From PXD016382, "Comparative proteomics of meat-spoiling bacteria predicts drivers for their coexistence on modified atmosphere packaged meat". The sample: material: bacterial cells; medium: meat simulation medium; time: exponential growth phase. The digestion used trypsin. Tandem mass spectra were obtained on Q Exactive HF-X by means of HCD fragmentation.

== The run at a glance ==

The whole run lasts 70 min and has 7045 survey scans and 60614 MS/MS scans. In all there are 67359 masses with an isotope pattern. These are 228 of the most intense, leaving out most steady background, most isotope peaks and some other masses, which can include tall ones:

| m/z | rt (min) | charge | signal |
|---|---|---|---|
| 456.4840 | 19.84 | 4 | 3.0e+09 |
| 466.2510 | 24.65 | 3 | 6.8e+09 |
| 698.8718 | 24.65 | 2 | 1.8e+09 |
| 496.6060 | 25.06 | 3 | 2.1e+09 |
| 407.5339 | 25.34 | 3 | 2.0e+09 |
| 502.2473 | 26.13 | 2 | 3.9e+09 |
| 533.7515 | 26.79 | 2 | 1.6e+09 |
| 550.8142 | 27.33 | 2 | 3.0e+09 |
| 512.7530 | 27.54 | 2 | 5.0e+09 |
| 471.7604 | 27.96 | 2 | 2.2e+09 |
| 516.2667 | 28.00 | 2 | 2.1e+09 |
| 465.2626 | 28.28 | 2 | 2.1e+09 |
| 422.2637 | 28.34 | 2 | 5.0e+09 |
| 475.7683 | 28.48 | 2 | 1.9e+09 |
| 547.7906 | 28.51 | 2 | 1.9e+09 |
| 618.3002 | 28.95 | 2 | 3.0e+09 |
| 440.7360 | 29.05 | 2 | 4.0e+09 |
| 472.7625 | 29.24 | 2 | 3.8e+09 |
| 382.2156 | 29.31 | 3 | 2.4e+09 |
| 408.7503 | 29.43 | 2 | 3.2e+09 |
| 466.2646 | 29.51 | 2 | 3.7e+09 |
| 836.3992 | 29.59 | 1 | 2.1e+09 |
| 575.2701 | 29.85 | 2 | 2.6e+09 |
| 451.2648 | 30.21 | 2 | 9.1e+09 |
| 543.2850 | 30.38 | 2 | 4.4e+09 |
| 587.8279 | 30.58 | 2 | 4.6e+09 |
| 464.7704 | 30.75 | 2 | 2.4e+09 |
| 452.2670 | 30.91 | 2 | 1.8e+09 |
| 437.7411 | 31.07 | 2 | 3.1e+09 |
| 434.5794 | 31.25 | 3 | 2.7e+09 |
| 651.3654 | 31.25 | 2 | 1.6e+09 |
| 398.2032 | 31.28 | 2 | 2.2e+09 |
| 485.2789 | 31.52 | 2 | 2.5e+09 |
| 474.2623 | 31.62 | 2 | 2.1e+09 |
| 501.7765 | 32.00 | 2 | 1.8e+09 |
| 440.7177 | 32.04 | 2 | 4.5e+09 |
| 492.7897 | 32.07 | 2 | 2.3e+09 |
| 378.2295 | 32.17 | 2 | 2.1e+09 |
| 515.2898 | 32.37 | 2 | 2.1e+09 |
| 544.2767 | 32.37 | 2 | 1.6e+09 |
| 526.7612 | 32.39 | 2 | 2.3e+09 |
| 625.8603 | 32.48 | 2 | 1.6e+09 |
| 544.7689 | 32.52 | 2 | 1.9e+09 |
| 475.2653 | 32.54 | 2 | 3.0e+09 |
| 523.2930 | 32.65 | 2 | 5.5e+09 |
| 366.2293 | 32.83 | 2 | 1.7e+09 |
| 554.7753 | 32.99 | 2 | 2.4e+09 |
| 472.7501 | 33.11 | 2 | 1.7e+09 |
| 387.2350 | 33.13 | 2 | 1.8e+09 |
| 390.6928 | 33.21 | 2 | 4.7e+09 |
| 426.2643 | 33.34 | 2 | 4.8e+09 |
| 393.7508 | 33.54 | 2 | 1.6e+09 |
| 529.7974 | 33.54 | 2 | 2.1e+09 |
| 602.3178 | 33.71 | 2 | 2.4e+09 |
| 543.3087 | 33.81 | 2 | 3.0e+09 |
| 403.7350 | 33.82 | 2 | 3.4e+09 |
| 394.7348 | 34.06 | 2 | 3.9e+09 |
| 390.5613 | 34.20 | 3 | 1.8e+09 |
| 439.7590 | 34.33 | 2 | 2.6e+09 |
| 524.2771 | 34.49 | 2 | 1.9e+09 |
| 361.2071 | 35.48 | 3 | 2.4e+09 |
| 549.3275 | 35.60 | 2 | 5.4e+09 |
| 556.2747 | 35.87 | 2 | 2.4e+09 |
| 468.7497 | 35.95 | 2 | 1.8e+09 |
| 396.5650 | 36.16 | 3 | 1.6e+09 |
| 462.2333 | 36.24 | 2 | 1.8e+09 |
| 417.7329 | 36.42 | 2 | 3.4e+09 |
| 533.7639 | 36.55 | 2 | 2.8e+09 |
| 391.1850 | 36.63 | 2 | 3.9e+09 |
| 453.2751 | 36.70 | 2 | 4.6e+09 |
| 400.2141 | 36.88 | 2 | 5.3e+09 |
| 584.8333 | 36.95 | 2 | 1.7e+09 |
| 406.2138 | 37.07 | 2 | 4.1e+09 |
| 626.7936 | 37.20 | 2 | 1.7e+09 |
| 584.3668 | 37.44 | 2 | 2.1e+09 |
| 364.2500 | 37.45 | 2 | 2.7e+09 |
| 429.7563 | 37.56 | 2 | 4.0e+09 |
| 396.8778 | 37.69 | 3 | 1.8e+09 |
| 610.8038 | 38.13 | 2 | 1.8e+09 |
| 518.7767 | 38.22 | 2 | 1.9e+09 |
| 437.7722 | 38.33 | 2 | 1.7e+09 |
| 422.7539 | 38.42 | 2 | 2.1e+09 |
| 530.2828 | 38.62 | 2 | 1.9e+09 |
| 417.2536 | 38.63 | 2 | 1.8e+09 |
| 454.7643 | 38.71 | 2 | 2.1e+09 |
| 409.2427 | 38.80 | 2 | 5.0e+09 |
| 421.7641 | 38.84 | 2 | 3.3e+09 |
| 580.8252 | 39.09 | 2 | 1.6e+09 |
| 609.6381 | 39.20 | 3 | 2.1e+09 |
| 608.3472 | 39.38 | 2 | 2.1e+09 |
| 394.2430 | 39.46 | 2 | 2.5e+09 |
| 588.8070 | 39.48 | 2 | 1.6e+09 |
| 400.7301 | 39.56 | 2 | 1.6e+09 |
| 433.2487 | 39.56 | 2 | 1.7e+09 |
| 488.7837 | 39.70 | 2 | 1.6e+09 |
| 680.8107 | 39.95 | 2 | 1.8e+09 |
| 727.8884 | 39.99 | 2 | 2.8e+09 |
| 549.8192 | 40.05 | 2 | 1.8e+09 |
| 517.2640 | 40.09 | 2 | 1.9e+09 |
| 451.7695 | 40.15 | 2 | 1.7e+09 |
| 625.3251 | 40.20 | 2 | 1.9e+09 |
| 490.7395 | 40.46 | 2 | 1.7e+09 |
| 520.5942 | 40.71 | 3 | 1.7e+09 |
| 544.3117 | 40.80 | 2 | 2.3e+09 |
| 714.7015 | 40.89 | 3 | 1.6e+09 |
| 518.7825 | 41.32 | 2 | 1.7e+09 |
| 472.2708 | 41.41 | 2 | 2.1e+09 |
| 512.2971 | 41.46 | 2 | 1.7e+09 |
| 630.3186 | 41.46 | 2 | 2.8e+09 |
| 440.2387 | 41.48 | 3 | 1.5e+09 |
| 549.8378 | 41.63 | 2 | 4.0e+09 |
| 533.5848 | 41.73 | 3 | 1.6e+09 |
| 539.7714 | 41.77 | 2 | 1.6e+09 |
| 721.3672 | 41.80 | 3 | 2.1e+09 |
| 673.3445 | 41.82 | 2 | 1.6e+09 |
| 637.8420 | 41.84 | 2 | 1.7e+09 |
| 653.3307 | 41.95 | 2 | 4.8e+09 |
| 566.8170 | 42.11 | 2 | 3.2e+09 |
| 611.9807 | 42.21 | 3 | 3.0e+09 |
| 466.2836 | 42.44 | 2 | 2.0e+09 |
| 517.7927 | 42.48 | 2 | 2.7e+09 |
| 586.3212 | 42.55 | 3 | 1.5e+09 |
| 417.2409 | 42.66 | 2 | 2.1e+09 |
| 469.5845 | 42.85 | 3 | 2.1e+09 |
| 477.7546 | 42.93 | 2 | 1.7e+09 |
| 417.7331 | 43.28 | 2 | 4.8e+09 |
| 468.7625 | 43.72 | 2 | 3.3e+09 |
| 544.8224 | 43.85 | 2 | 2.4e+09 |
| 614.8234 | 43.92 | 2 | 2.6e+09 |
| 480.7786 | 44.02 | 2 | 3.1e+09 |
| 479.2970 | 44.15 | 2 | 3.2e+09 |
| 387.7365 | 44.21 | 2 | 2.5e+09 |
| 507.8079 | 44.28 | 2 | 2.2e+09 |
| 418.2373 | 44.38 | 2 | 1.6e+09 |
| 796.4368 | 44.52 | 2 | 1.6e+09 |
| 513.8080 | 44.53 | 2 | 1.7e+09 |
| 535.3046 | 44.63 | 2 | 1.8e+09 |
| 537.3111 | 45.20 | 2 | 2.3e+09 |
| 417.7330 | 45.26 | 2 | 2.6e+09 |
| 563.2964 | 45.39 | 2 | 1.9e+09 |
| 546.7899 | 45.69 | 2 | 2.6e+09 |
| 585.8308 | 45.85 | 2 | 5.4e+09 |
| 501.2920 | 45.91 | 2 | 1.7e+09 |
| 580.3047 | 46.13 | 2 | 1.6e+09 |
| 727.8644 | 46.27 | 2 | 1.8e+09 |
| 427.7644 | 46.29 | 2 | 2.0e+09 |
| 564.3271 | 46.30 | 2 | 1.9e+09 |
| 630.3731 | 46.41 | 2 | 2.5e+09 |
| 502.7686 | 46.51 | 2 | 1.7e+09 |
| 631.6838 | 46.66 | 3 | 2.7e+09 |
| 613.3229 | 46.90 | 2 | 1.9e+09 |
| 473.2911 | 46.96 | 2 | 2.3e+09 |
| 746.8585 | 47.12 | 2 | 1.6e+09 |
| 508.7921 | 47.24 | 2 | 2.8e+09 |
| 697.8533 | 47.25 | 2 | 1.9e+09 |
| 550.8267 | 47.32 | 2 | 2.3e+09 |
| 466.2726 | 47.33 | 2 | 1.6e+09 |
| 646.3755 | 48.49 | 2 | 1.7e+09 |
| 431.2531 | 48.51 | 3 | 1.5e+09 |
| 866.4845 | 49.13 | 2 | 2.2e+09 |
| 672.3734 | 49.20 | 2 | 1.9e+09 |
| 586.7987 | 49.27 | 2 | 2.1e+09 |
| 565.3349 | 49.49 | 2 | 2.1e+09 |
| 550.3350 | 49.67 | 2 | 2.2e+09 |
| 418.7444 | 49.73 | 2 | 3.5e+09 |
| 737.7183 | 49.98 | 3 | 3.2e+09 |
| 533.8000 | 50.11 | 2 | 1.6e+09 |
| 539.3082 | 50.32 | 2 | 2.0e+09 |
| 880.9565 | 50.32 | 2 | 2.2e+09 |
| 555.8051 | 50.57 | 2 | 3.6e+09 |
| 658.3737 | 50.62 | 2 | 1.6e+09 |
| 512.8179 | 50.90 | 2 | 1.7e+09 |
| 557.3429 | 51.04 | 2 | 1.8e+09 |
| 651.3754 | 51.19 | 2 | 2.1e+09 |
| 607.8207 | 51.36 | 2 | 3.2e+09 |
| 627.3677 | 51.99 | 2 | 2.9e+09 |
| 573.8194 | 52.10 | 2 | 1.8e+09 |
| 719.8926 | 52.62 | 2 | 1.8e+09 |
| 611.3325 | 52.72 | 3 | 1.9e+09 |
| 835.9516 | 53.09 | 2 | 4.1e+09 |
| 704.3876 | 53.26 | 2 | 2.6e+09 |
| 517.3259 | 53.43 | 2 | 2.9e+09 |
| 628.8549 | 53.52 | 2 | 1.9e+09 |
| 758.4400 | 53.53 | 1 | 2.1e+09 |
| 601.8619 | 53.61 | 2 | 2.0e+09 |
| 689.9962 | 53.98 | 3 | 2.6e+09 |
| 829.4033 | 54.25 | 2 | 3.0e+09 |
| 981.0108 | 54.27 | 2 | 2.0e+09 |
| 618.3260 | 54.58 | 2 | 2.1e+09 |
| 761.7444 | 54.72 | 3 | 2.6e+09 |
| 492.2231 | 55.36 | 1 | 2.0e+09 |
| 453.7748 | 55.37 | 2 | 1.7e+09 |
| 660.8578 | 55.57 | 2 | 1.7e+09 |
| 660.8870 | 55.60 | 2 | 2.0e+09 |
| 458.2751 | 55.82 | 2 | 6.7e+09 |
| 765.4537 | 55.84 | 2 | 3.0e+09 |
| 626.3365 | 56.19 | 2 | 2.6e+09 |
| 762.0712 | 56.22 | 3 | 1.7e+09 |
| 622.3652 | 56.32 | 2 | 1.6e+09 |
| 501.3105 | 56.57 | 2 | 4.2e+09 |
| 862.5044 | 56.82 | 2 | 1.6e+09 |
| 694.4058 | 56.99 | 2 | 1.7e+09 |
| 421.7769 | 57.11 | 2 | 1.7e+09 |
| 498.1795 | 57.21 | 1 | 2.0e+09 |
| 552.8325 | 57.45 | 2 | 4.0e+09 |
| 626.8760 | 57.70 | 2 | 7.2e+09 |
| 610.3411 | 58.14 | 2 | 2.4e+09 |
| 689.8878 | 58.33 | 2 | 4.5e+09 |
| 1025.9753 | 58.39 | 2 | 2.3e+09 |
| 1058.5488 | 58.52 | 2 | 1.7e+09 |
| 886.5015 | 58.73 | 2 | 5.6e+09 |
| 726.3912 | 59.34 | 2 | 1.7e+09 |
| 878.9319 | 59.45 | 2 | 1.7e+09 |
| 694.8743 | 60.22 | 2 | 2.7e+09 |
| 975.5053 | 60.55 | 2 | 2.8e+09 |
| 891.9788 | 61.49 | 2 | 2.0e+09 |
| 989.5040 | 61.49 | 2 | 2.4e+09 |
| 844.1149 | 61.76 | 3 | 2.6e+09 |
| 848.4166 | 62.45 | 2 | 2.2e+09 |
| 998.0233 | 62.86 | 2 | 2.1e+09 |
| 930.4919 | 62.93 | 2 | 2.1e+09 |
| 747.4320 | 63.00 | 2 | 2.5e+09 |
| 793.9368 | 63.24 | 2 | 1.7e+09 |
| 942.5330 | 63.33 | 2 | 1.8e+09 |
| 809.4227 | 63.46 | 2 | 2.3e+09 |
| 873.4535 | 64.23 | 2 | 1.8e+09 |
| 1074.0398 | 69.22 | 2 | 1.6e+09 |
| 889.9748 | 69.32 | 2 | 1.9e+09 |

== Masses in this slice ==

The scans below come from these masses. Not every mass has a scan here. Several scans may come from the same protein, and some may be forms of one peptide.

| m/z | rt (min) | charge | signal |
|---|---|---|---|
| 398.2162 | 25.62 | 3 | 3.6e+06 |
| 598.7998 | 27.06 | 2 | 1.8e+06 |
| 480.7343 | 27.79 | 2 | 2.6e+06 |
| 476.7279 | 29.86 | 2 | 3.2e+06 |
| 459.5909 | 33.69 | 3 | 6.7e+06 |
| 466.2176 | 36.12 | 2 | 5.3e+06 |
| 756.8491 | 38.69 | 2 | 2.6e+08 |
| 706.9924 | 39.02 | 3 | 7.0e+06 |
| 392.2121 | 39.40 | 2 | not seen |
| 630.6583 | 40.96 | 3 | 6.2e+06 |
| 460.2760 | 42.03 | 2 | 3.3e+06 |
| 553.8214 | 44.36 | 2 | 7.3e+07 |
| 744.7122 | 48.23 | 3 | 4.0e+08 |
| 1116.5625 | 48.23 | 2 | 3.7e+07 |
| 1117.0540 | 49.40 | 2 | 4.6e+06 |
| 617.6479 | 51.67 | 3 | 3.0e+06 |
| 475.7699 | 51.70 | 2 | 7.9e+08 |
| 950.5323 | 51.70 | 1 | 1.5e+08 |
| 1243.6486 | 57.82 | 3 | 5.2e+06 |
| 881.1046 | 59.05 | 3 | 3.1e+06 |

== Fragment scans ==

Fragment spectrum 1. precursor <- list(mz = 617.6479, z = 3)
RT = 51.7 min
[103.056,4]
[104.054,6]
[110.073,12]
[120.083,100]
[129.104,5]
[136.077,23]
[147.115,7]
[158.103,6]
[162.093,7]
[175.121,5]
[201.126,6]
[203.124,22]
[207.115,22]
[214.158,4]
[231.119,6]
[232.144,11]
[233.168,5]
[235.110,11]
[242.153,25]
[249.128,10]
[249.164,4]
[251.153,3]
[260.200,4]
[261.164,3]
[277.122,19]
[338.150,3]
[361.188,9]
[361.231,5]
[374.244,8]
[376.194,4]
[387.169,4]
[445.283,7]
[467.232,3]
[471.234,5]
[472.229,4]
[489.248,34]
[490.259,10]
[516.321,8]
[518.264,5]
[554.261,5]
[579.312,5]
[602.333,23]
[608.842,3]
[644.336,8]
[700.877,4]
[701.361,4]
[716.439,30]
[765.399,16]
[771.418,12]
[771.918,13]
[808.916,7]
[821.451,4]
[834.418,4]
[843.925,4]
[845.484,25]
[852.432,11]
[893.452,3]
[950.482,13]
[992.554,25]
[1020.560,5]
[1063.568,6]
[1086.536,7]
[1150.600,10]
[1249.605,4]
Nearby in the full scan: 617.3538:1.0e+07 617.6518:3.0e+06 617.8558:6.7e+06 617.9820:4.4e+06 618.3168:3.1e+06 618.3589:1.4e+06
Putative peptide: FSTDLHSLGQYIQEGR
Posterior probability: 99%
Matched peaks:
m/z 175.121: y1
m/z 232.144: y2
m/z 361.188: y3
m/z 489.248: y4
m/z 602.333: y5
m/z 765.399: y6
m/z 893.452: y7
m/z 950.482: y8
m/z 1063.568: y9
m/z 1150.600: y10
m/z 644.336: y11²⁺
m/z 700.877: y12²⁺
m/z 808.916: y14²⁺
m/z 852.432: y15²⁺
m/z 235.110: b2
m/z 1086.536: b10
m/z 1249.605: b11
m/z 471.234: y4-H2O
m/z 467.232: y8-NH3²⁺
m/z 843.925: y15-NH3²⁺
m/z 207.115: a2
m/z 201.126: int(SL)
m/z 214.158: int(IQ-CO)
m/z 242.153: int(IQ)
m/z 251.153: int(LH)
m/z 110.073: imm. H
m/z 120.083: imm. F
m/z 136.077: imm. Y

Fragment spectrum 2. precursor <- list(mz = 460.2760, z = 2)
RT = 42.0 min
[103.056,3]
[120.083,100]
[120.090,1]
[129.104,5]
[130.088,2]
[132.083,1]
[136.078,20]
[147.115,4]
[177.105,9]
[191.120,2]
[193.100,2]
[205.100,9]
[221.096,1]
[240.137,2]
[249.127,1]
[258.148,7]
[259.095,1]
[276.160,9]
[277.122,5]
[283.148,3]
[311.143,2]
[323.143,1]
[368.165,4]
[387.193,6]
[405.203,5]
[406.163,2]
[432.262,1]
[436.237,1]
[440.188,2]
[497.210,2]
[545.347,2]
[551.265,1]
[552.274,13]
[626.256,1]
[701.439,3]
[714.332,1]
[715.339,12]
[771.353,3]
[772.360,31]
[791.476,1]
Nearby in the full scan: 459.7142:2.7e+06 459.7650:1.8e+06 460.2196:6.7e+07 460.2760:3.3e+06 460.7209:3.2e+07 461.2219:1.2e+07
Putative peptide: FAGVIVTGR
Posterior probability: 90%
Matched peaks:
m/z 432.262: y4
m/z 545.347: y5
m/z 701.439: y7
m/z 191.120: a2
m/z 120.083: imm. F

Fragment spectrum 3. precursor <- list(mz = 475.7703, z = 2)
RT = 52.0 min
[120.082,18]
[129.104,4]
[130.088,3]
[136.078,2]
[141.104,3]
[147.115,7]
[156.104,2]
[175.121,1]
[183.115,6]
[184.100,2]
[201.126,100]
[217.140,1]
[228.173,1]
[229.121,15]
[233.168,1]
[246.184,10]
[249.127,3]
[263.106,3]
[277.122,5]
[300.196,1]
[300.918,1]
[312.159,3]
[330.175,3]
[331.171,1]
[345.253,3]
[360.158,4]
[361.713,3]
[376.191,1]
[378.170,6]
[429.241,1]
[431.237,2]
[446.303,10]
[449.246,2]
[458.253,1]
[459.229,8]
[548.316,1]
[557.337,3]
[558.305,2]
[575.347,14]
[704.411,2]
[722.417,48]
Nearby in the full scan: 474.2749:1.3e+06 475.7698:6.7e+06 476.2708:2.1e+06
Putative peptide: DLFETVVK
Posterior probability: 99%
Matched peaks:
m/z 147.115: y1
m/z 246.184: y2
m/z 345.253: y3
m/z 446.303: y4
m/z 575.347: y5
m/z 722.417: y6
m/z 361.713: y6²⁺
m/z 229.121: b2
m/z 376.191: b3
m/z 129.104: y1-H2O
m/z 130.088: y1-NH3
m/z 228.173: y2-H2O
m/z 557.337: y5-H2O
m/z 704.411: y6-H2O
m/z 201.126: a2
m/z 249.127: int(FE-CO)
m/z 277.122: int(FE)
m/z 300.196: int(TVV)
m/z 360.158: int(FET-H2O)
m/z 378.170: int(FET)
m/z 429.241: int(ETVV)
m/z 120.082: imm. F

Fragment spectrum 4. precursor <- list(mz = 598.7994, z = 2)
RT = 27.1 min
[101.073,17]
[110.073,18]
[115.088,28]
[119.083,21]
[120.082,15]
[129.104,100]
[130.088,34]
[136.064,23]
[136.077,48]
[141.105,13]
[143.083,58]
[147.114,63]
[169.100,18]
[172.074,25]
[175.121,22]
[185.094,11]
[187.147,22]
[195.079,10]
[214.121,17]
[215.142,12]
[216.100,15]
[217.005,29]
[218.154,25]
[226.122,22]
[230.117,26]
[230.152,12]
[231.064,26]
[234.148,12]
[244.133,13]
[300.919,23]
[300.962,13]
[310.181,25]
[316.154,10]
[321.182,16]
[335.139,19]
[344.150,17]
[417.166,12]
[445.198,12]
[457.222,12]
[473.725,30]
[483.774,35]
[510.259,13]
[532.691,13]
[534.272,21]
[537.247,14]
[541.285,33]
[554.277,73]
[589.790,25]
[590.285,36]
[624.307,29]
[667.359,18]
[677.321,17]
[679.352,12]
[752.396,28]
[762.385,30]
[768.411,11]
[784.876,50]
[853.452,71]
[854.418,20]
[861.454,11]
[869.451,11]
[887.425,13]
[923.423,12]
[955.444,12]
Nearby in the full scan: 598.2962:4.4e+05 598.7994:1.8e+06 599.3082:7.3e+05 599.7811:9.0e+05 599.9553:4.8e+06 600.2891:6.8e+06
Putative peptide: DDITKNEAYK
Posterior probability: 99%
Matched peaks:
m/z 147.114: y1
m/z 310.181: y2
m/z 510.259: y4
m/z 624.307: y5
m/z 752.396: y6
m/z 853.452: y7
m/z 483.774: y8²⁺
m/z 541.285: y9²⁺
m/z 231.064: b2
m/z 344.150: b3
m/z 445.198: b4
m/z 887.425: b8
m/z 129.104: y1-H2O
m/z 130.088: y1-NH3
m/z 316.154: a3
m/z 589.790: prec-H2O²⁺
m/z 590.285: prec-NH3²⁺
m/z 136.077: imm. Y

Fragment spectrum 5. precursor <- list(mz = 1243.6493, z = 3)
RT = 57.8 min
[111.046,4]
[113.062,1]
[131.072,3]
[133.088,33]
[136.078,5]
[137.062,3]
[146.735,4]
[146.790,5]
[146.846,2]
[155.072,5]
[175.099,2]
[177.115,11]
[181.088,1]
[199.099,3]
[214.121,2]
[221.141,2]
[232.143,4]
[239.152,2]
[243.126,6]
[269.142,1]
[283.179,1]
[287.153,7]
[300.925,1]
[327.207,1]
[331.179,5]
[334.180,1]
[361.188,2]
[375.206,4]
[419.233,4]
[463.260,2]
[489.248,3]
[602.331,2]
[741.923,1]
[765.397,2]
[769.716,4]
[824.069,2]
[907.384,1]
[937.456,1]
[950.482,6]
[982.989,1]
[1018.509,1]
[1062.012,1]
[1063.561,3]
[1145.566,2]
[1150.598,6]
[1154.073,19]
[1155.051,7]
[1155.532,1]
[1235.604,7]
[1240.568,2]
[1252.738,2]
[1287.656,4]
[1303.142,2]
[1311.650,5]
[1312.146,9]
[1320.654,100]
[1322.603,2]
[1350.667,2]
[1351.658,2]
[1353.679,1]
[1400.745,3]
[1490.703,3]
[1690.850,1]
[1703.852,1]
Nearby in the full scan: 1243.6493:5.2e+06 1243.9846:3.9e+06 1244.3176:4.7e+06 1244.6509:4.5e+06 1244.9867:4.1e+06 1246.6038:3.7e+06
Putative peptide: GIYPSSANFSTDLHSLGQYIQEGRRDLFETVVK as its M+1 isotope
Posterior probability: 60%
Also possible: anything else, 40%
Matched peaks:
m/z 334.180: b3
m/z 937.456: b9
m/z 1240.568: b12
m/z 1490.703: b14
m/z 1690.850: b16
m/z 1311.650: b24²⁺
m/z 1303.142: b24-NH3²⁺
m/z 136.078: imm. Y
m/z 1312.146: b24²⁺ M+1

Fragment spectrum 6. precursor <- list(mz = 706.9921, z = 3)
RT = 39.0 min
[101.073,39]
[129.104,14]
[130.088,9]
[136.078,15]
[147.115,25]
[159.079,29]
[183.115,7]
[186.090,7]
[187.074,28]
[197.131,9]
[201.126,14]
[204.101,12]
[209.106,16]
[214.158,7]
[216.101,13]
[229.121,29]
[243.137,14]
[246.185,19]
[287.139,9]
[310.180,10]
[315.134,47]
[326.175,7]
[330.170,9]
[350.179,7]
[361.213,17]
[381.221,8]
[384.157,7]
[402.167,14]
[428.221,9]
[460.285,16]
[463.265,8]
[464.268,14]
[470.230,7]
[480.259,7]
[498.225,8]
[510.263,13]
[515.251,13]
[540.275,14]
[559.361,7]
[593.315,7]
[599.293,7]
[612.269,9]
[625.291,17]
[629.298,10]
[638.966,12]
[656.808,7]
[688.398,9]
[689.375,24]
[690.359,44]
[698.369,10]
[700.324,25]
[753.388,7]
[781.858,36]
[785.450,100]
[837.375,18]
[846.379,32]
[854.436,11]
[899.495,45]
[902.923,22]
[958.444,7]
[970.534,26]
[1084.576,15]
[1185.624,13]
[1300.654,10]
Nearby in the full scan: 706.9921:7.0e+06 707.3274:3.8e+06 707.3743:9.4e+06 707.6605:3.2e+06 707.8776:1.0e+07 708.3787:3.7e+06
Compared with scan 4, this peptide measures about 922.37 Da heavier. The peaks in common include scan 4's y1, y2 and y4.
Putative peptide: DAQIEYSDDDITKN(+0.98)EAYK
Posterior probability: 99%
Matched peaks:
m/z 147.115: y1
m/z 310.180: y2
m/z 381.221: y3
m/z 510.263: y4
m/z 625.291: y5
m/z 753.388: y6
m/z 854.436: y7
m/z 599.293: y10²⁺
m/z 656.808: y11²⁺
m/z 700.324: y12²⁺
m/z 781.858: y13²⁺
m/z 846.379: y14²⁺
m/z 902.923: y15²⁺
m/z 187.074: b2
m/z 315.134: b3
m/z 428.221: b4
m/z 129.104: y1-H2O
m/z 130.088: y1-NH3
m/z 837.375: y14-H2O²⁺
m/z 958.444: y16-NH3²⁺
m/z 159.079: a2
m/z 287.139: a3
m/z 330.170: int(DIT)
m/z 101.073: imm. Q
m/z 136.078: imm. Y

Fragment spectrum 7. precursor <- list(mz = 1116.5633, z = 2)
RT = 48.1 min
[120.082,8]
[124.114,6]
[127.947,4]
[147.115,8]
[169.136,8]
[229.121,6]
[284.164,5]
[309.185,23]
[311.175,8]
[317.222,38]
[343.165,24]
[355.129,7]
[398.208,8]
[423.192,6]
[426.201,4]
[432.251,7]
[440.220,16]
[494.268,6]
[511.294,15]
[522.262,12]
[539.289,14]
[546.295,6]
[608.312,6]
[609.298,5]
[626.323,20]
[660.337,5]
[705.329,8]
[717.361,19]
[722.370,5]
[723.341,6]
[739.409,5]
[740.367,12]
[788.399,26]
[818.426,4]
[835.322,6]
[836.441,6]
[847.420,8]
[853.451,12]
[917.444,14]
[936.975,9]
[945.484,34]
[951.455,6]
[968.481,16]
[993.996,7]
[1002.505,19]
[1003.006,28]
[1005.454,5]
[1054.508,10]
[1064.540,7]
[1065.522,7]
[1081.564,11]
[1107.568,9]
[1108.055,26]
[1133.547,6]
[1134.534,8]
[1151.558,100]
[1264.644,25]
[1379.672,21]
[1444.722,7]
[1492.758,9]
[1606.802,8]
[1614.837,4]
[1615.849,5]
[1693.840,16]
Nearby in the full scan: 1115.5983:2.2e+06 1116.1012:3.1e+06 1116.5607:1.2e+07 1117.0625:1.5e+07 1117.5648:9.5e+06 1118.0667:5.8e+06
Putative peptide: LDNPVSNLDLPHEAGNNDGLK
Posterior probability: 99%
Matched peaks:
m/z 147.115: y1
m/z 317.222: y3
m/z 432.251: y4
m/z 546.295: y5
m/z 660.337: y6
m/z 717.361: y7
m/z 788.399: y8
m/z 917.444: y9
m/z 1054.508: y10
m/z 1151.558: y11
m/z 1264.644: y12
m/z 1379.672: y13
m/z 1492.758: y14
m/z 1606.802: y15
m/z 1693.840: y16
m/z 847.420: y16²⁺
m/z 945.484: y18²⁺
m/z 1002.505: y19²⁺
m/z 229.121: b2
m/z 343.165: b3
m/z 440.220: b4
m/z 539.289: b5
m/z 626.323: b6
m/z 740.367: b7
m/z 853.451: b8
m/z 968.481: b9
m/z 1081.564: b10
m/z 1444.722: b13
m/z 1133.547: y11-H2O
m/z 1134.534: y11-NH3
m/z 936.975: y18-NH3²⁺
m/z 993.996: y19-NH3²⁺
m/z 423.192: b4-NH3
m/z 522.262: b5-NH3
m/z 608.312: b6-H2O
m/z 609.298: b6-NH3
m/z 723.341: b7-NH3
m/z 951.455: b9-NH3
m/z 1064.540: b10-NH3
m/z 511.294: a5
m/z 1108.055: prec-NH3²⁺
m/z 284.164: int(PVS)
m/z 311.175: int(NPV)
m/z 398.208: int(NPVS)
m/z 426.201: int(DNPV)
m/z 1003.006: y19²⁺ M+1

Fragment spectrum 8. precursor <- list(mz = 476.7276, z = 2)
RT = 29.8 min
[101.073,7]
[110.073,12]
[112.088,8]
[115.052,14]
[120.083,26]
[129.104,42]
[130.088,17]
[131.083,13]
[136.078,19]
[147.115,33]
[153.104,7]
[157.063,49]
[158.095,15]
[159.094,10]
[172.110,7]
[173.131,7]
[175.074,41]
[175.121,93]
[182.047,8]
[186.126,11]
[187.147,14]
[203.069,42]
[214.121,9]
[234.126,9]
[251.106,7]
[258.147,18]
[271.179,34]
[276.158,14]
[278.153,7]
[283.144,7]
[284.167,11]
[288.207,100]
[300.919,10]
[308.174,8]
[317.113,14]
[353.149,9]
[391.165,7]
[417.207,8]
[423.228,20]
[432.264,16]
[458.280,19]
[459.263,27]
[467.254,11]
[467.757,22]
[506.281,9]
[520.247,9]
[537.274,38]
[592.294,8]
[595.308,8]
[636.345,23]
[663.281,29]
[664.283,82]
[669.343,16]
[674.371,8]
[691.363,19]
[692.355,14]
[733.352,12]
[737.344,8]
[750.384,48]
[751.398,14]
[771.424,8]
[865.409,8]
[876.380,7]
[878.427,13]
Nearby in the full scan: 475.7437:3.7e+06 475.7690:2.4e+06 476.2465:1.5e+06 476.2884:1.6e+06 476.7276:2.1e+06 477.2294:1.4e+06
Putative peptide: SDNVNFEK
Posterior probability: 99%
Matched peaks:
m/z 147.115: y1
m/z 276.158: y2
m/z 423.228: y3
m/z 537.274: y4
m/z 636.345: y5
m/z 750.384: y6
m/z 865.409: y7
m/z 203.069: b2
m/z 317.113: b3
m/z 129.104: y1-H2O
m/z 130.088: y1-NH3
m/z 258.147: y2-H2O
m/z 520.247: y4-NH3
m/z 733.352: y6-NH3
m/z 175.074: a2
m/z 391.165: int(NFE)
m/z 120.083: imm. F

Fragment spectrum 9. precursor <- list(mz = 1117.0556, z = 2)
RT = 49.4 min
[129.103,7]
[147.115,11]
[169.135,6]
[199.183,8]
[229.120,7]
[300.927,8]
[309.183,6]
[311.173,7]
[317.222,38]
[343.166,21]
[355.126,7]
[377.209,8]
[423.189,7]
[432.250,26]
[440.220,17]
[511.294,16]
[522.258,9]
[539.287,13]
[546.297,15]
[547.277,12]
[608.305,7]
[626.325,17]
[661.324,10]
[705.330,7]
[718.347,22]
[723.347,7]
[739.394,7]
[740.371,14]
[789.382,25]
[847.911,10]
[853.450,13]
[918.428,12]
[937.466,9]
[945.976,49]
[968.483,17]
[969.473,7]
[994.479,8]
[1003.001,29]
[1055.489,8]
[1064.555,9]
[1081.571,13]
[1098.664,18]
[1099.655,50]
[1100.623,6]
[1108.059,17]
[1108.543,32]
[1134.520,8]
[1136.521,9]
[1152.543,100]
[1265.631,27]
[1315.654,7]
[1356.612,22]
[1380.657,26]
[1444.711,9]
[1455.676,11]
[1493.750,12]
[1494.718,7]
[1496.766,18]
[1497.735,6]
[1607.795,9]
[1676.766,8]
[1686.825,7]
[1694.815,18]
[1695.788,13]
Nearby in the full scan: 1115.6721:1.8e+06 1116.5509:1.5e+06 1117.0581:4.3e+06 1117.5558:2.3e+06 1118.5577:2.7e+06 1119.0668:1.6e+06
Against scan 7, the neutral mass is about 0.98 Da heavier. The peaks in common include scan 7's b7, b8, b9, b10, b13, y1, y3 and y4. Shifted by that mass: scan 7's y5 to 547.277, y6 to 661.324, y7 to 718.347, y8 to 789.382, y9 to 918.428.
Putative peptide: LDNPVSNLDLPHEAGNN(+0.98)DGLK
Posterior probability: 65%
Also possible: LDNPVSNLDLPHEAGN(+0.98)NDGLK, 35%
The peaks do not settle the modification site.
Matched peaks for the first candidate:
m/z 147.115: y1
m/z 317.222: y3
m/z 432.250: y4
m/z 547.277: y5
m/z 661.324: y6
m/z 718.347: y7
m/z 789.382: y8
m/z 918.428: y9
m/z 1055.489: y10
m/z 1152.543: y11
m/z 1265.631: y12
m/z 1380.657: y13
m/z 1493.750: y14
m/z 1607.795: y15
m/z 1694.815: y16
m/z 847.911: y16²⁺
m/z 945.976: y18²⁺
m/z 1003.001: y19²⁺
m/z 229.120: b2
m/z 343.166: b3
m/z 440.220: b4
m/z 539.287: b5
m/z 626.325: b6
m/z 740.371: b7
m/z 853.450: b8
m/z 968.483: b9
m/z 1081.571: b10
m/z 1444.711: b13
m/z 1686.825: b16
m/z 129.103: y1-H2O
m/z 1134.520: y11-H2O
m/z 937.466: y18-NH3²⁺
m/z 994.479: y19-NH3²⁺
m/z 423.189: b4-NH3
m/z 522.258: b5-NH3
m/z 608.305: b6-H2O
m/z 723.347: b7-NH3
m/z 1064.555: b10-NH3
m/z 1497.735: b14-H2O
m/z 511.294: a5
m/z 1108.059: prec-H2O²⁺
m/z 1108.543: prec-NH3²⁺
m/z 311.173: int(NPV)

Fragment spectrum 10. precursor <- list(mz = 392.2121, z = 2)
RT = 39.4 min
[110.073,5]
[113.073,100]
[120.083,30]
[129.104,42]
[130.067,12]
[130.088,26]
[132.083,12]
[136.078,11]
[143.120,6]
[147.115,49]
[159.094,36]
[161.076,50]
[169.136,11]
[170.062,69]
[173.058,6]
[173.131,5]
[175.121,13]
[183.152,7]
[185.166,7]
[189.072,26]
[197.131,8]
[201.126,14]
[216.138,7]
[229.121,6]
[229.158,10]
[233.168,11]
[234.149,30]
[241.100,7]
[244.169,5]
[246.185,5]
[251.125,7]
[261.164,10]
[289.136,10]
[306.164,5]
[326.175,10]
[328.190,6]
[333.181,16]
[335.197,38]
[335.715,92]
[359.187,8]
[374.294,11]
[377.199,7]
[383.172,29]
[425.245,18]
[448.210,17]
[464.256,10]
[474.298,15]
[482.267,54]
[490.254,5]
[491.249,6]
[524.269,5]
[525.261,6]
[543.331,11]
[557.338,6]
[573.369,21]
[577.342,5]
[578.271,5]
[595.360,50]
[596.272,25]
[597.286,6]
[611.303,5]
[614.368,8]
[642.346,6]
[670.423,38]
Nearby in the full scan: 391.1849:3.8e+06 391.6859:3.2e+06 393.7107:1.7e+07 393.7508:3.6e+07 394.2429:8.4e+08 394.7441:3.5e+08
Putative peptide: GMIFTSK
Posterior probability: 90%
Matched peaks:
m/z 147.115: y1
m/z 234.149: y2
m/z 335.197: y3
m/z 482.267: y4
m/z 189.072: b2
m/z 129.104: y1-H2O
m/z 130.088: y1-NH3
m/z 216.138: y2-H2O
m/z 464.256: y4-H2O
m/z 577.342: y5-H2O
m/z 161.076: a2
m/z 120.083: imm. F

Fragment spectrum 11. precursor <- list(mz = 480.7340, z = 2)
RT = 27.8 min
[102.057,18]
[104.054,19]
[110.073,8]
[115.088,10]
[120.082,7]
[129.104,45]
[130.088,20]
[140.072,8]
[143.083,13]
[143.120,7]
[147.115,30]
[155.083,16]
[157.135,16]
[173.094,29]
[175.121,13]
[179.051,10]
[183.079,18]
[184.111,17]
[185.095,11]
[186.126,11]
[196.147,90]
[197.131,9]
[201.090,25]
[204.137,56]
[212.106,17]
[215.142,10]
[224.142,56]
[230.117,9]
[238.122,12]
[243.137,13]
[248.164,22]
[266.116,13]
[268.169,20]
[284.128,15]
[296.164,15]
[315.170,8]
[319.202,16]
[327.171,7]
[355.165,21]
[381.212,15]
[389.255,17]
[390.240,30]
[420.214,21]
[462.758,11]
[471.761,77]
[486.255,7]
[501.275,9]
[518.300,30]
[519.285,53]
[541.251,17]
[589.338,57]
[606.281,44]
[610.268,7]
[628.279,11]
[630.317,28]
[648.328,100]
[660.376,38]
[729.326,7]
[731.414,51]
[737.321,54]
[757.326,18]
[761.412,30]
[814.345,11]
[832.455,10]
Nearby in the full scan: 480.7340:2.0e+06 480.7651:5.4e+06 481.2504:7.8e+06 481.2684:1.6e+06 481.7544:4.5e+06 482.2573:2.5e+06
Putative peptide: none found

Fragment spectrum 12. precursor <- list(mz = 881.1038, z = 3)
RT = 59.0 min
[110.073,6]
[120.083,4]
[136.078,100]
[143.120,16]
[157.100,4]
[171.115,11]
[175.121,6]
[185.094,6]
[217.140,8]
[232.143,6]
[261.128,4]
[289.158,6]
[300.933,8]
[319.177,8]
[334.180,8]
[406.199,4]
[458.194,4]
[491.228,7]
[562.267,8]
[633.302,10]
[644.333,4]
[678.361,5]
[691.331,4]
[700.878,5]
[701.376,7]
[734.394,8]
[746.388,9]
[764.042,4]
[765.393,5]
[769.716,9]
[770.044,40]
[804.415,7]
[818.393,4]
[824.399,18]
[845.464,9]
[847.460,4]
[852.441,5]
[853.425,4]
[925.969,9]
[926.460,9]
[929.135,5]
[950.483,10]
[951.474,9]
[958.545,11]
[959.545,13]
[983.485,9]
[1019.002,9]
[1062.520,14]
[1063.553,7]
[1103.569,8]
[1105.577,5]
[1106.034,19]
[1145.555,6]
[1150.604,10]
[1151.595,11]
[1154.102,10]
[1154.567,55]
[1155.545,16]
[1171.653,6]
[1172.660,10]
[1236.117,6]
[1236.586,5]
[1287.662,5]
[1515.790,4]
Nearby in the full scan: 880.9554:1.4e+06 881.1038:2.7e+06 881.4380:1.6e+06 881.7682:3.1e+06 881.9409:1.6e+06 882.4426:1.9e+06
Against scan 1, the neutral mass is about 790.37 Da heavier. Recurring here: scan 1's y1, y2, y6, y8, y10, y11²⁺, y12²⁺ and y15²⁺.
Putative peptide: GIYPSSAN(+0.98)FSTDLHSLGQYIQEGR
Posterior probability: 95%
Matched peaks:
m/z 175.121: y1
m/z 232.143: y2
m/z 765.393: y6
m/z 950.483: y8
m/z 1150.604: y10
m/z 1287.662: y11
m/z 644.333: y11²⁺
m/z 700.878: y12²⁺
m/z 1515.790: y13
m/z 852.441: y15²⁺
m/z 925.969: y16²⁺
m/z 983.485: y17²⁺
m/z 1019.002: y18²⁺
m/z 1062.520: y19²⁺
m/z 1106.034: y20²⁺
m/z 1154.567: y21²⁺
m/z 770.044: y21³⁺
m/z 824.399: y22³⁺
m/z 171.115: b2
m/z 334.180: b3
m/z 1145.555: y21-H2O²⁺
m/z 143.120: a2
m/z 157.100: int(PS-CO)
m/z 185.094: int(PS)
m/z 261.128: int(YP)
m/z 458.194: int(PSSAN(+0.98))
m/z 110.073: imm. H
m/z 120.083: imm. F
m/z 136.078: imm. Y
m/z 701.376: y12²⁺ M+1

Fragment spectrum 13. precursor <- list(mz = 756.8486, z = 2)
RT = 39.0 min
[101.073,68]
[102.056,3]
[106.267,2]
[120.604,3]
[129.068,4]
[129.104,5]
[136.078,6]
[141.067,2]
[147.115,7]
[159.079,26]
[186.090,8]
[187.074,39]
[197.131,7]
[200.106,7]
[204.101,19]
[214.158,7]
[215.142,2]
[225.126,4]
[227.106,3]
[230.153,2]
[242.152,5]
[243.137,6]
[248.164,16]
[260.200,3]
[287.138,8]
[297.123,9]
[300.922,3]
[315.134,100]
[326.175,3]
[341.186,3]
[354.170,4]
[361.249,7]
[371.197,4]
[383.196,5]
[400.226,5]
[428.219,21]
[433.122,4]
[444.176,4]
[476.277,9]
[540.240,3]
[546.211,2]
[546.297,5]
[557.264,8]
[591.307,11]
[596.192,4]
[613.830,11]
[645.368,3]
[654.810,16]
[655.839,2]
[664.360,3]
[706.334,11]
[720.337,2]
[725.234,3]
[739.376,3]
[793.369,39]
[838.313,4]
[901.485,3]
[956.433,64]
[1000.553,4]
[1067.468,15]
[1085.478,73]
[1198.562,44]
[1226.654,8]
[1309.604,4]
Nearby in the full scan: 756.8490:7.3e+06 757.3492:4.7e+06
Against scan 6, the neutral mass is about 606.27 Da lighter. Shared peaks include scan 6's b2, b3, b4 and y1. Moved by the same mass: scan 6's y7 to 248.164 (y2 here).
Putative peptide: DAQIEYSDDDITK
Posterior probability: 99%
Matched peaks:
m/z 147.115: y1
m/z 248.164: y2
m/z 361.249: y3
m/z 476.277: y4
m/z 591.307: y5
m/z 706.334: y6
m/z 793.369: y7
m/z 956.433: y8
m/z 1085.478: y9
m/z 1198.562: y10
m/z 187.074: b2
m/z 315.134: b3
m/z 428.219: b4
m/z 557.264: b5
m/z 129.104: y1-H2O
m/z 230.153: y2-H2O
m/z 1067.468: y9-H2O
m/z 1309.604: y11-NH3
m/z 654.810: y11-H2O²⁺
m/z 297.123: b3-H2O
m/z 540.240: b5-NH3
m/z 159.079: a2
m/z 287.138: a3
m/z 400.226: a4
m/z 197.131: int(IT-H2O)
m/z 200.106: int(AQ)
m/z 214.158: int(QI-CO)
m/z 215.142: int(IT)
m/z 225.126: int(IE-H2O)
m/z 242.152: int(QI)
m/z 243.137: int(IE)
m/z 371.197: int(QIE)
m/z 101.073: imm. Q
m/z 102.056: imm. E
m/z 136.078: imm. Y
Likely also present: ANTPEVQQVGNDLK, charge 2, m/z 756.90; its peaks: b2 186.090, y2 260.200, y5 546.297, y6 645.368, y8 901.485, y9 1000.553, y11 1226.654

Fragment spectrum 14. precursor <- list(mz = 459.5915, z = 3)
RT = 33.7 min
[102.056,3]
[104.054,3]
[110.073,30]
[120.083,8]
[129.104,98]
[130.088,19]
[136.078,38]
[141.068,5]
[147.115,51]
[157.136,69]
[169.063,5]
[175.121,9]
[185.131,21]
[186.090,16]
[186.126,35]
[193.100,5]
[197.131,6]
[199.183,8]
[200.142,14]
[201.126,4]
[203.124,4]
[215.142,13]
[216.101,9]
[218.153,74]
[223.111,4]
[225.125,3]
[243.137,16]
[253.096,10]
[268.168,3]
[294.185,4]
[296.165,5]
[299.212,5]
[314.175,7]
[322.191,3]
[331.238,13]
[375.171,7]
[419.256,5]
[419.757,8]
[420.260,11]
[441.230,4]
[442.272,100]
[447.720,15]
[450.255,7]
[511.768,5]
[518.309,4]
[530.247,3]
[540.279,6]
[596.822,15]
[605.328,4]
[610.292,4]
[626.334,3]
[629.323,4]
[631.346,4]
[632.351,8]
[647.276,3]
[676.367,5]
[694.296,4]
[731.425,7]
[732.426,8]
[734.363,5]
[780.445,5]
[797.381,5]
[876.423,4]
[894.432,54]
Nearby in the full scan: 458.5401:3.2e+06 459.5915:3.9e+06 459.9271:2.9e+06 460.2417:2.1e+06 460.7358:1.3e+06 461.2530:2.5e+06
Putative peptide: ALLGKPGYEEATK
Posterior probability: 95%
Matched peaks:
m/z 147.115: y1
m/z 797.381: y7
m/z 894.432: y8
m/z 447.720: y8²⁺
m/z 511.768: y9²⁺
m/z 540.279: y10²⁺
m/z 596.822: y11²⁺
m/z 185.131: b2
m/z 129.104: y1-H2O
m/z 130.088: y1-NH3
m/z 876.423: y8-H2O
m/z 157.136: a2
m/z 299.212: int(LGK)
m/z 647.276: int(PGYEEA)
m/z 102.056: imm. E
m/z 136.078: imm. Y

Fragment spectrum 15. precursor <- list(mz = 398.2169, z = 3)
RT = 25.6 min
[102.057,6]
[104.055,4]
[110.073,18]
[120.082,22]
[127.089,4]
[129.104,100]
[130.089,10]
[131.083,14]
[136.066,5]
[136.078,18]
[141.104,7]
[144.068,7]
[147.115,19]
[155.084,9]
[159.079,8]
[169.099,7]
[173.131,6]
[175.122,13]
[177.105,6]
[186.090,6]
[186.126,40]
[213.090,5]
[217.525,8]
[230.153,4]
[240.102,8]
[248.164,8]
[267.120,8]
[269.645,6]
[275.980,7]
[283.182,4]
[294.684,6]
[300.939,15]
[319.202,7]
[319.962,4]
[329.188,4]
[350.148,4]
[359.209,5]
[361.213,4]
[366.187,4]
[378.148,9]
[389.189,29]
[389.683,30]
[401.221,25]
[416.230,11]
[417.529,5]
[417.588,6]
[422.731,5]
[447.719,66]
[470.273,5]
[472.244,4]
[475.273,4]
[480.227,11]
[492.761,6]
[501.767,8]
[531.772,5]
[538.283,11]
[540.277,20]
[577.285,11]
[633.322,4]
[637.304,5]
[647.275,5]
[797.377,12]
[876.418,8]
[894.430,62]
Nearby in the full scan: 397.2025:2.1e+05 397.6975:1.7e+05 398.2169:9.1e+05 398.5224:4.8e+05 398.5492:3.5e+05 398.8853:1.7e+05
Against scan 14, this peptide measures about 184.12 Da lighter. Shared peaks include that scan's y1, y7, y8, y8²⁺ and y10²⁺.
Putative peptide: LGKPGYEEATK
Posterior probability: 99%
Matched peaks:
m/z 147.115: y1
m/z 248.164: y2
m/z 319.202: y3
m/z 577.285: y5
m/z 797.377: y7
m/z 894.430: y8
m/z 447.719: y8²⁺
m/z 540.277: y10²⁺
m/z 129.104: y1-H2O
m/z 130.089: y1-NH3
m/z 230.153: y2-H2O
m/z 876.418: y8-H2O
m/z 141.104: b3-H2O²⁺
m/z 283.182: int(GKP)
m/z 647.275: int(PGYEEA)
m/z 102.057: imm. E
m/z 136.078: imm. Y

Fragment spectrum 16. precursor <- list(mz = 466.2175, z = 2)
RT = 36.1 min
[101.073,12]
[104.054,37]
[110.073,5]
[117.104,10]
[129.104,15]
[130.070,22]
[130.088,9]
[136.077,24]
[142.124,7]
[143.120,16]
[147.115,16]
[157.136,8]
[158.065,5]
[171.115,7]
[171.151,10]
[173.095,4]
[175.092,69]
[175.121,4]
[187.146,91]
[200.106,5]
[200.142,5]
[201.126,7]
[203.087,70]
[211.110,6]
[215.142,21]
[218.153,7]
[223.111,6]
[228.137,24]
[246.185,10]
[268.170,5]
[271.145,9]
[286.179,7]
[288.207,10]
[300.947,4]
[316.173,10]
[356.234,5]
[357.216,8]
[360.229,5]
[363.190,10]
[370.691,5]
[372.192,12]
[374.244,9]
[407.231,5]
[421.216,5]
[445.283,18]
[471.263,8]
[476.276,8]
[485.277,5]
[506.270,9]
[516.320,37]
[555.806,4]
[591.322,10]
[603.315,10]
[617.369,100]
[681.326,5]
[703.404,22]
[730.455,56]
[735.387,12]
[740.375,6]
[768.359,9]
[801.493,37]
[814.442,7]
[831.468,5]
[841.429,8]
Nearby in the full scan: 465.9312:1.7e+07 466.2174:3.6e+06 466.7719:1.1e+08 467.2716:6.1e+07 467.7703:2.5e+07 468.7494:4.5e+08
Putative peptide: YSYDDIR
Posterior probability: 90%
Matched peaks:
m/z 175.121: y1
m/z 288.207: y2
m/z 681.326: y5
m/z 768.359: y6
m/z 223.111: a2
m/z 136.077: imm. Y

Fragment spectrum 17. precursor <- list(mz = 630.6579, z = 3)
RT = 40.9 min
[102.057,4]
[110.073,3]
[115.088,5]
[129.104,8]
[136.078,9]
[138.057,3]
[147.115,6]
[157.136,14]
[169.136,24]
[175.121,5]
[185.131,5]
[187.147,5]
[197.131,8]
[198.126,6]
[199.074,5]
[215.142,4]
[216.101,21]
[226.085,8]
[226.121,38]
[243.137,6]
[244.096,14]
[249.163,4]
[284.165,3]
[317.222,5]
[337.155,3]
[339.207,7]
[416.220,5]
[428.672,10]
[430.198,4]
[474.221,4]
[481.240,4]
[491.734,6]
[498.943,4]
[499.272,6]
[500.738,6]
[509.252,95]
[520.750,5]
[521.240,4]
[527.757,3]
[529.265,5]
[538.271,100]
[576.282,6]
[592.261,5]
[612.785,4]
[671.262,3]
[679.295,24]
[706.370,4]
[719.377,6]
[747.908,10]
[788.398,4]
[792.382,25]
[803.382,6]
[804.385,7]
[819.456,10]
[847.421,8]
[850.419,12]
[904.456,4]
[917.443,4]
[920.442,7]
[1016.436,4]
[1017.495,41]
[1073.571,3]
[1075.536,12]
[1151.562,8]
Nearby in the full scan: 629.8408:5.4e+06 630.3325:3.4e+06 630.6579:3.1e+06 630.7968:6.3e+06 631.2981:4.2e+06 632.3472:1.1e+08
Relative to scan 7, the neutral mass is about 342.16 Da lighter. Recurring here: scan 7's y1, y3, y8, y9, y11 and y16²⁺. Moved by the same mass: that scan's b5 to 197.131 (b2 here), b6 to 284.165 (b3 here).
Putative peptide: PVSNLDLPHEAGNNDGLK
Posterior probability: 90%
Matched peaks:
m/z 147.115: y1
m/z 317.222: y3
m/z 788.398: y8
m/z 917.443: y9
m/z 527.757: y10²⁺
m/z 1151.562: y11
m/z 576.282: y11²⁺
m/z 847.421: y16²⁺
m/z 197.131: b2
m/z 284.165: b3
m/z 129.104: y1-H2O
m/z 529.265: y5-NH3
m/z 169.136: a2
m/z 102.057: imm. E
m/z 110.073: imm. H

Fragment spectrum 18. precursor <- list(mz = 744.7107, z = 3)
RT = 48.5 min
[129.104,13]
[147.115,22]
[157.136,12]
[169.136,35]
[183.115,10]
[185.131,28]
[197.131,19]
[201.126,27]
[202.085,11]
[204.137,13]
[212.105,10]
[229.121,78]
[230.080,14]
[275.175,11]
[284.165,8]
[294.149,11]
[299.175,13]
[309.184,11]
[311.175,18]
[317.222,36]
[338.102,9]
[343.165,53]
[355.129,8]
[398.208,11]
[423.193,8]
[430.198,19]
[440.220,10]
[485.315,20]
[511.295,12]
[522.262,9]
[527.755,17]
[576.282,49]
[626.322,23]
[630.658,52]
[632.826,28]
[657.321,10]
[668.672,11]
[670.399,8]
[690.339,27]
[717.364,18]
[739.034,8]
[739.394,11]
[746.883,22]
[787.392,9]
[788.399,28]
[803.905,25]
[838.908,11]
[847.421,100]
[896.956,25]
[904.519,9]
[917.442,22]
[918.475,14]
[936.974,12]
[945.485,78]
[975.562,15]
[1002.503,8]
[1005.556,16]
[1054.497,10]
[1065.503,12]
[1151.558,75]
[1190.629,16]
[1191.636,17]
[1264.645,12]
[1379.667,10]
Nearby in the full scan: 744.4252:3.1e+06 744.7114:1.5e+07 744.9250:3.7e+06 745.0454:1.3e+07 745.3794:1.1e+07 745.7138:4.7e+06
Same neutral mass as scan 7, at another charge and at about the same time. Recurring here: that scan's y9, y10, y11, y12, y13, y16²⁺, y18²⁺ and y19²⁺.
Putative peptide: LDNPVSNLDLPHEAGNNDGLK
Posterior probability: 99%
Matched peaks:
m/z 147.115: y1
m/z 317.222: y3
m/z 717.364: y7
m/z 788.399: y8
m/z 917.442: y9
m/z 1054.497: y10
m/z 527.755: y10²⁺
m/z 1151.558: y11
m/z 576.282: y11²⁺
m/z 1264.645: y12
m/z 632.826: y12²⁺
m/z 1379.667: y13
m/z 690.339: y13²⁺
m/z 746.883: y14²⁺
m/z 803.905: y15²⁺
m/z 847.421: y16²⁺
m/z 896.956: y17²⁺
m/z 945.485: y18²⁺
m/z 630.658: y18³⁺
m/z 1002.503: y19²⁺
m/z 668.672: y19³⁺
m/z 229.121: b2
m/z 343.165: b3
m/z 440.220: b4
m/z 626.322: b6
m/z 129.104: y1-H2O
m/z 838.908: y16-NH3²⁺
m/z 936.974: y18-NH3²⁺
m/z 423.193: b4-NH3
m/z 522.262: b5-NH3
m/z 201.126: a2
m/z 739.034: prec-NH3³⁺
m/z 169.136: int(PV-CO)
m/z 197.131: int(PV)
m/z 202.085: int(SN)
m/z 212.105: int(NP)
m/z 230.080: int(DN)
m/z 284.165: int(PVS)
m/z 311.175: int(NPV)
m/z 398.208: int(NPVS)
m/z 430.198: int(SNLD)
m/z 511.295: int(PVSNL)
Likely also present: LAIGQSTFNAPIAGK, charge 2, m/z 744.42; its peaks: b2 185.131, y2 204.137, y3 275.175, y5 485.315, y7 670.399, y12 1190.629

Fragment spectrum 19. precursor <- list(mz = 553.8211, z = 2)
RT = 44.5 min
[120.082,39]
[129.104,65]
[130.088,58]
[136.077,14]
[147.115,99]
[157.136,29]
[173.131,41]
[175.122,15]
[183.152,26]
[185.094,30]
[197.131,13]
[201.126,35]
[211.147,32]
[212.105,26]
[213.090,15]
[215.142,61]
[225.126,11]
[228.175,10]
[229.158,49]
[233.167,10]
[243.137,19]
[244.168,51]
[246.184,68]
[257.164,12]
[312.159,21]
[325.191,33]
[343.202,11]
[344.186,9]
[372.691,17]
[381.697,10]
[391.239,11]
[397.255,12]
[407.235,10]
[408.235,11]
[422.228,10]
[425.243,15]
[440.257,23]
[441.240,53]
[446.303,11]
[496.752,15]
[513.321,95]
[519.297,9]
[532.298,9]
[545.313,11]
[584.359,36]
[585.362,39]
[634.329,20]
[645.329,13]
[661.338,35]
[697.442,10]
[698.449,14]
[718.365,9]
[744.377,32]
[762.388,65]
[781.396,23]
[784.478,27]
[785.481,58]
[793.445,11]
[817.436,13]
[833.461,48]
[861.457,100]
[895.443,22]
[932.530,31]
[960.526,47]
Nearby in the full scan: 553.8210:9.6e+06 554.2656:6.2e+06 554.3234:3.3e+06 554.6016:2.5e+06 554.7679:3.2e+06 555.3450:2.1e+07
Relative to scan 3, this peptide measures about 156.10 Da heavier. Recurring here: scan 3's y1, y2 and y4. Shifted by that mass: scan 3's b3 to 532.298 (b4 here).
Putative peptide: RDLFETVVK
Posterior probability: 95%
Matched peaks:
m/z 147.115: y1
m/z 246.184: y2
m/z 446.303: y4
m/z 532.298: b4
m/z 661.338: b5
m/z 762.388: b6
m/z 381.697: b6²⁺
m/z 861.457: b7
m/z 960.526: b8
m/z 129.104: y1-H2O
m/z 130.088: y1-NH3
m/z 228.175: y2-H2O
m/z 229.158: y2-NH3
m/z 215.142: y4-NH3²⁺
m/z 744.377: b6-H2O
m/z 372.691: b6-H2O²⁺
m/z 422.228: b7-H2O²⁺
m/z 833.461: a7
m/z 932.530: a8
m/z 545.313: prec-NH3²⁺
m/z 120.082: imm. F
Likely also present: DPNFDQFPK, charge 2, m/z 554.27; its peaks: b2 213.090, y2 244.168, y3 391.239, y4 519.297, y5 634.329, y6 781.396, y7 895.443

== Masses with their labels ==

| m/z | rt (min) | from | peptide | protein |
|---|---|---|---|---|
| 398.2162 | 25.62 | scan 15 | LGKPGYEEATK | pgi |
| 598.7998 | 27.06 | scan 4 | DDITKNEAYK | pgi |
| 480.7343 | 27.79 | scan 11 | no label | - |
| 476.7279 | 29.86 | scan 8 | SDNVNFEK | Anti sigma factor C-terminal domain-containing protein (A0A9Q3XSB0) |
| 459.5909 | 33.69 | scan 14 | ALLGKPGYEEATK | pgi |
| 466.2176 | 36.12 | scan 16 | YSYDDIR | Anti sigma factor C-terminal domain-containing protein (A0A9Q3XSB0) |
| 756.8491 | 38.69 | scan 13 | DAQIEYSDDDITK | pgi |
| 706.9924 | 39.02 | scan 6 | DAQIEYSDDDITKN(+0.98)EAYK | pgi |
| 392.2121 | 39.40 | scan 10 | GMIFTSK | ABC-type transport system for multi-copper enzyme maturation, permease component (A0ABP2BAZ9) |
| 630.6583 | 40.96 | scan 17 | PVSNLDLPHEAGNNDGLK | pgi |
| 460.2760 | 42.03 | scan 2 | FAGVIVTGR | Anti sigma factor C-terminal domain-containing protein (A0A9Q3XSB0) |
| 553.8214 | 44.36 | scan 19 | RDLFETVVK | pgi |
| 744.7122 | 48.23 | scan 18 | LDNPVSNLDLPHEAGNNDGLK | pgi |
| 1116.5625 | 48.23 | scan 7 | LDNPVSNLDLPHEAGNNDGLK | pgi |
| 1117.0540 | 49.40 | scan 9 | LDNPVSNLDLPHEAGNN(+0.98)DGLK (site uncertain) | pgi |
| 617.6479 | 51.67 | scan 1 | FSTDLHSLGQYIQEGR | pgi |
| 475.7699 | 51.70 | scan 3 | DLFETVVK | pgi |
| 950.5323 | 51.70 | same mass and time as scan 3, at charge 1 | DLFETVVK | pgi |
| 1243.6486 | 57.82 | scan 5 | GIYPSSANFSTDLHSLGQYIQEGRRDLFETVVK as its M+1 isotope (uncertain) | pgi, if the peptide is right |
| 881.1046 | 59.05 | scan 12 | GIYPSSAN(+0.98)FSTDLHSLGQYIQEGR | pgi |

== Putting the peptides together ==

- Scans 1, 3, 4, 6, 7, 9, 12, 13, 14, 15, 17, 18 and 19: 11 peptides of Glucose-6-phosphate isomerase (pgi, A0A9Q3XVR7). These scans cover residues 235-252, 298-351 and 430-442 of its 450 residues. Scan 5 may belong here too.
- Scans 2, 8 and 16: 3 peptides of Anti sigma factor C-terminal domain-containing protein (C122C_1479, A0A9Q3XSB0). These scans cover residues 2-9, 198-204 and 301-309 of its 341 residues.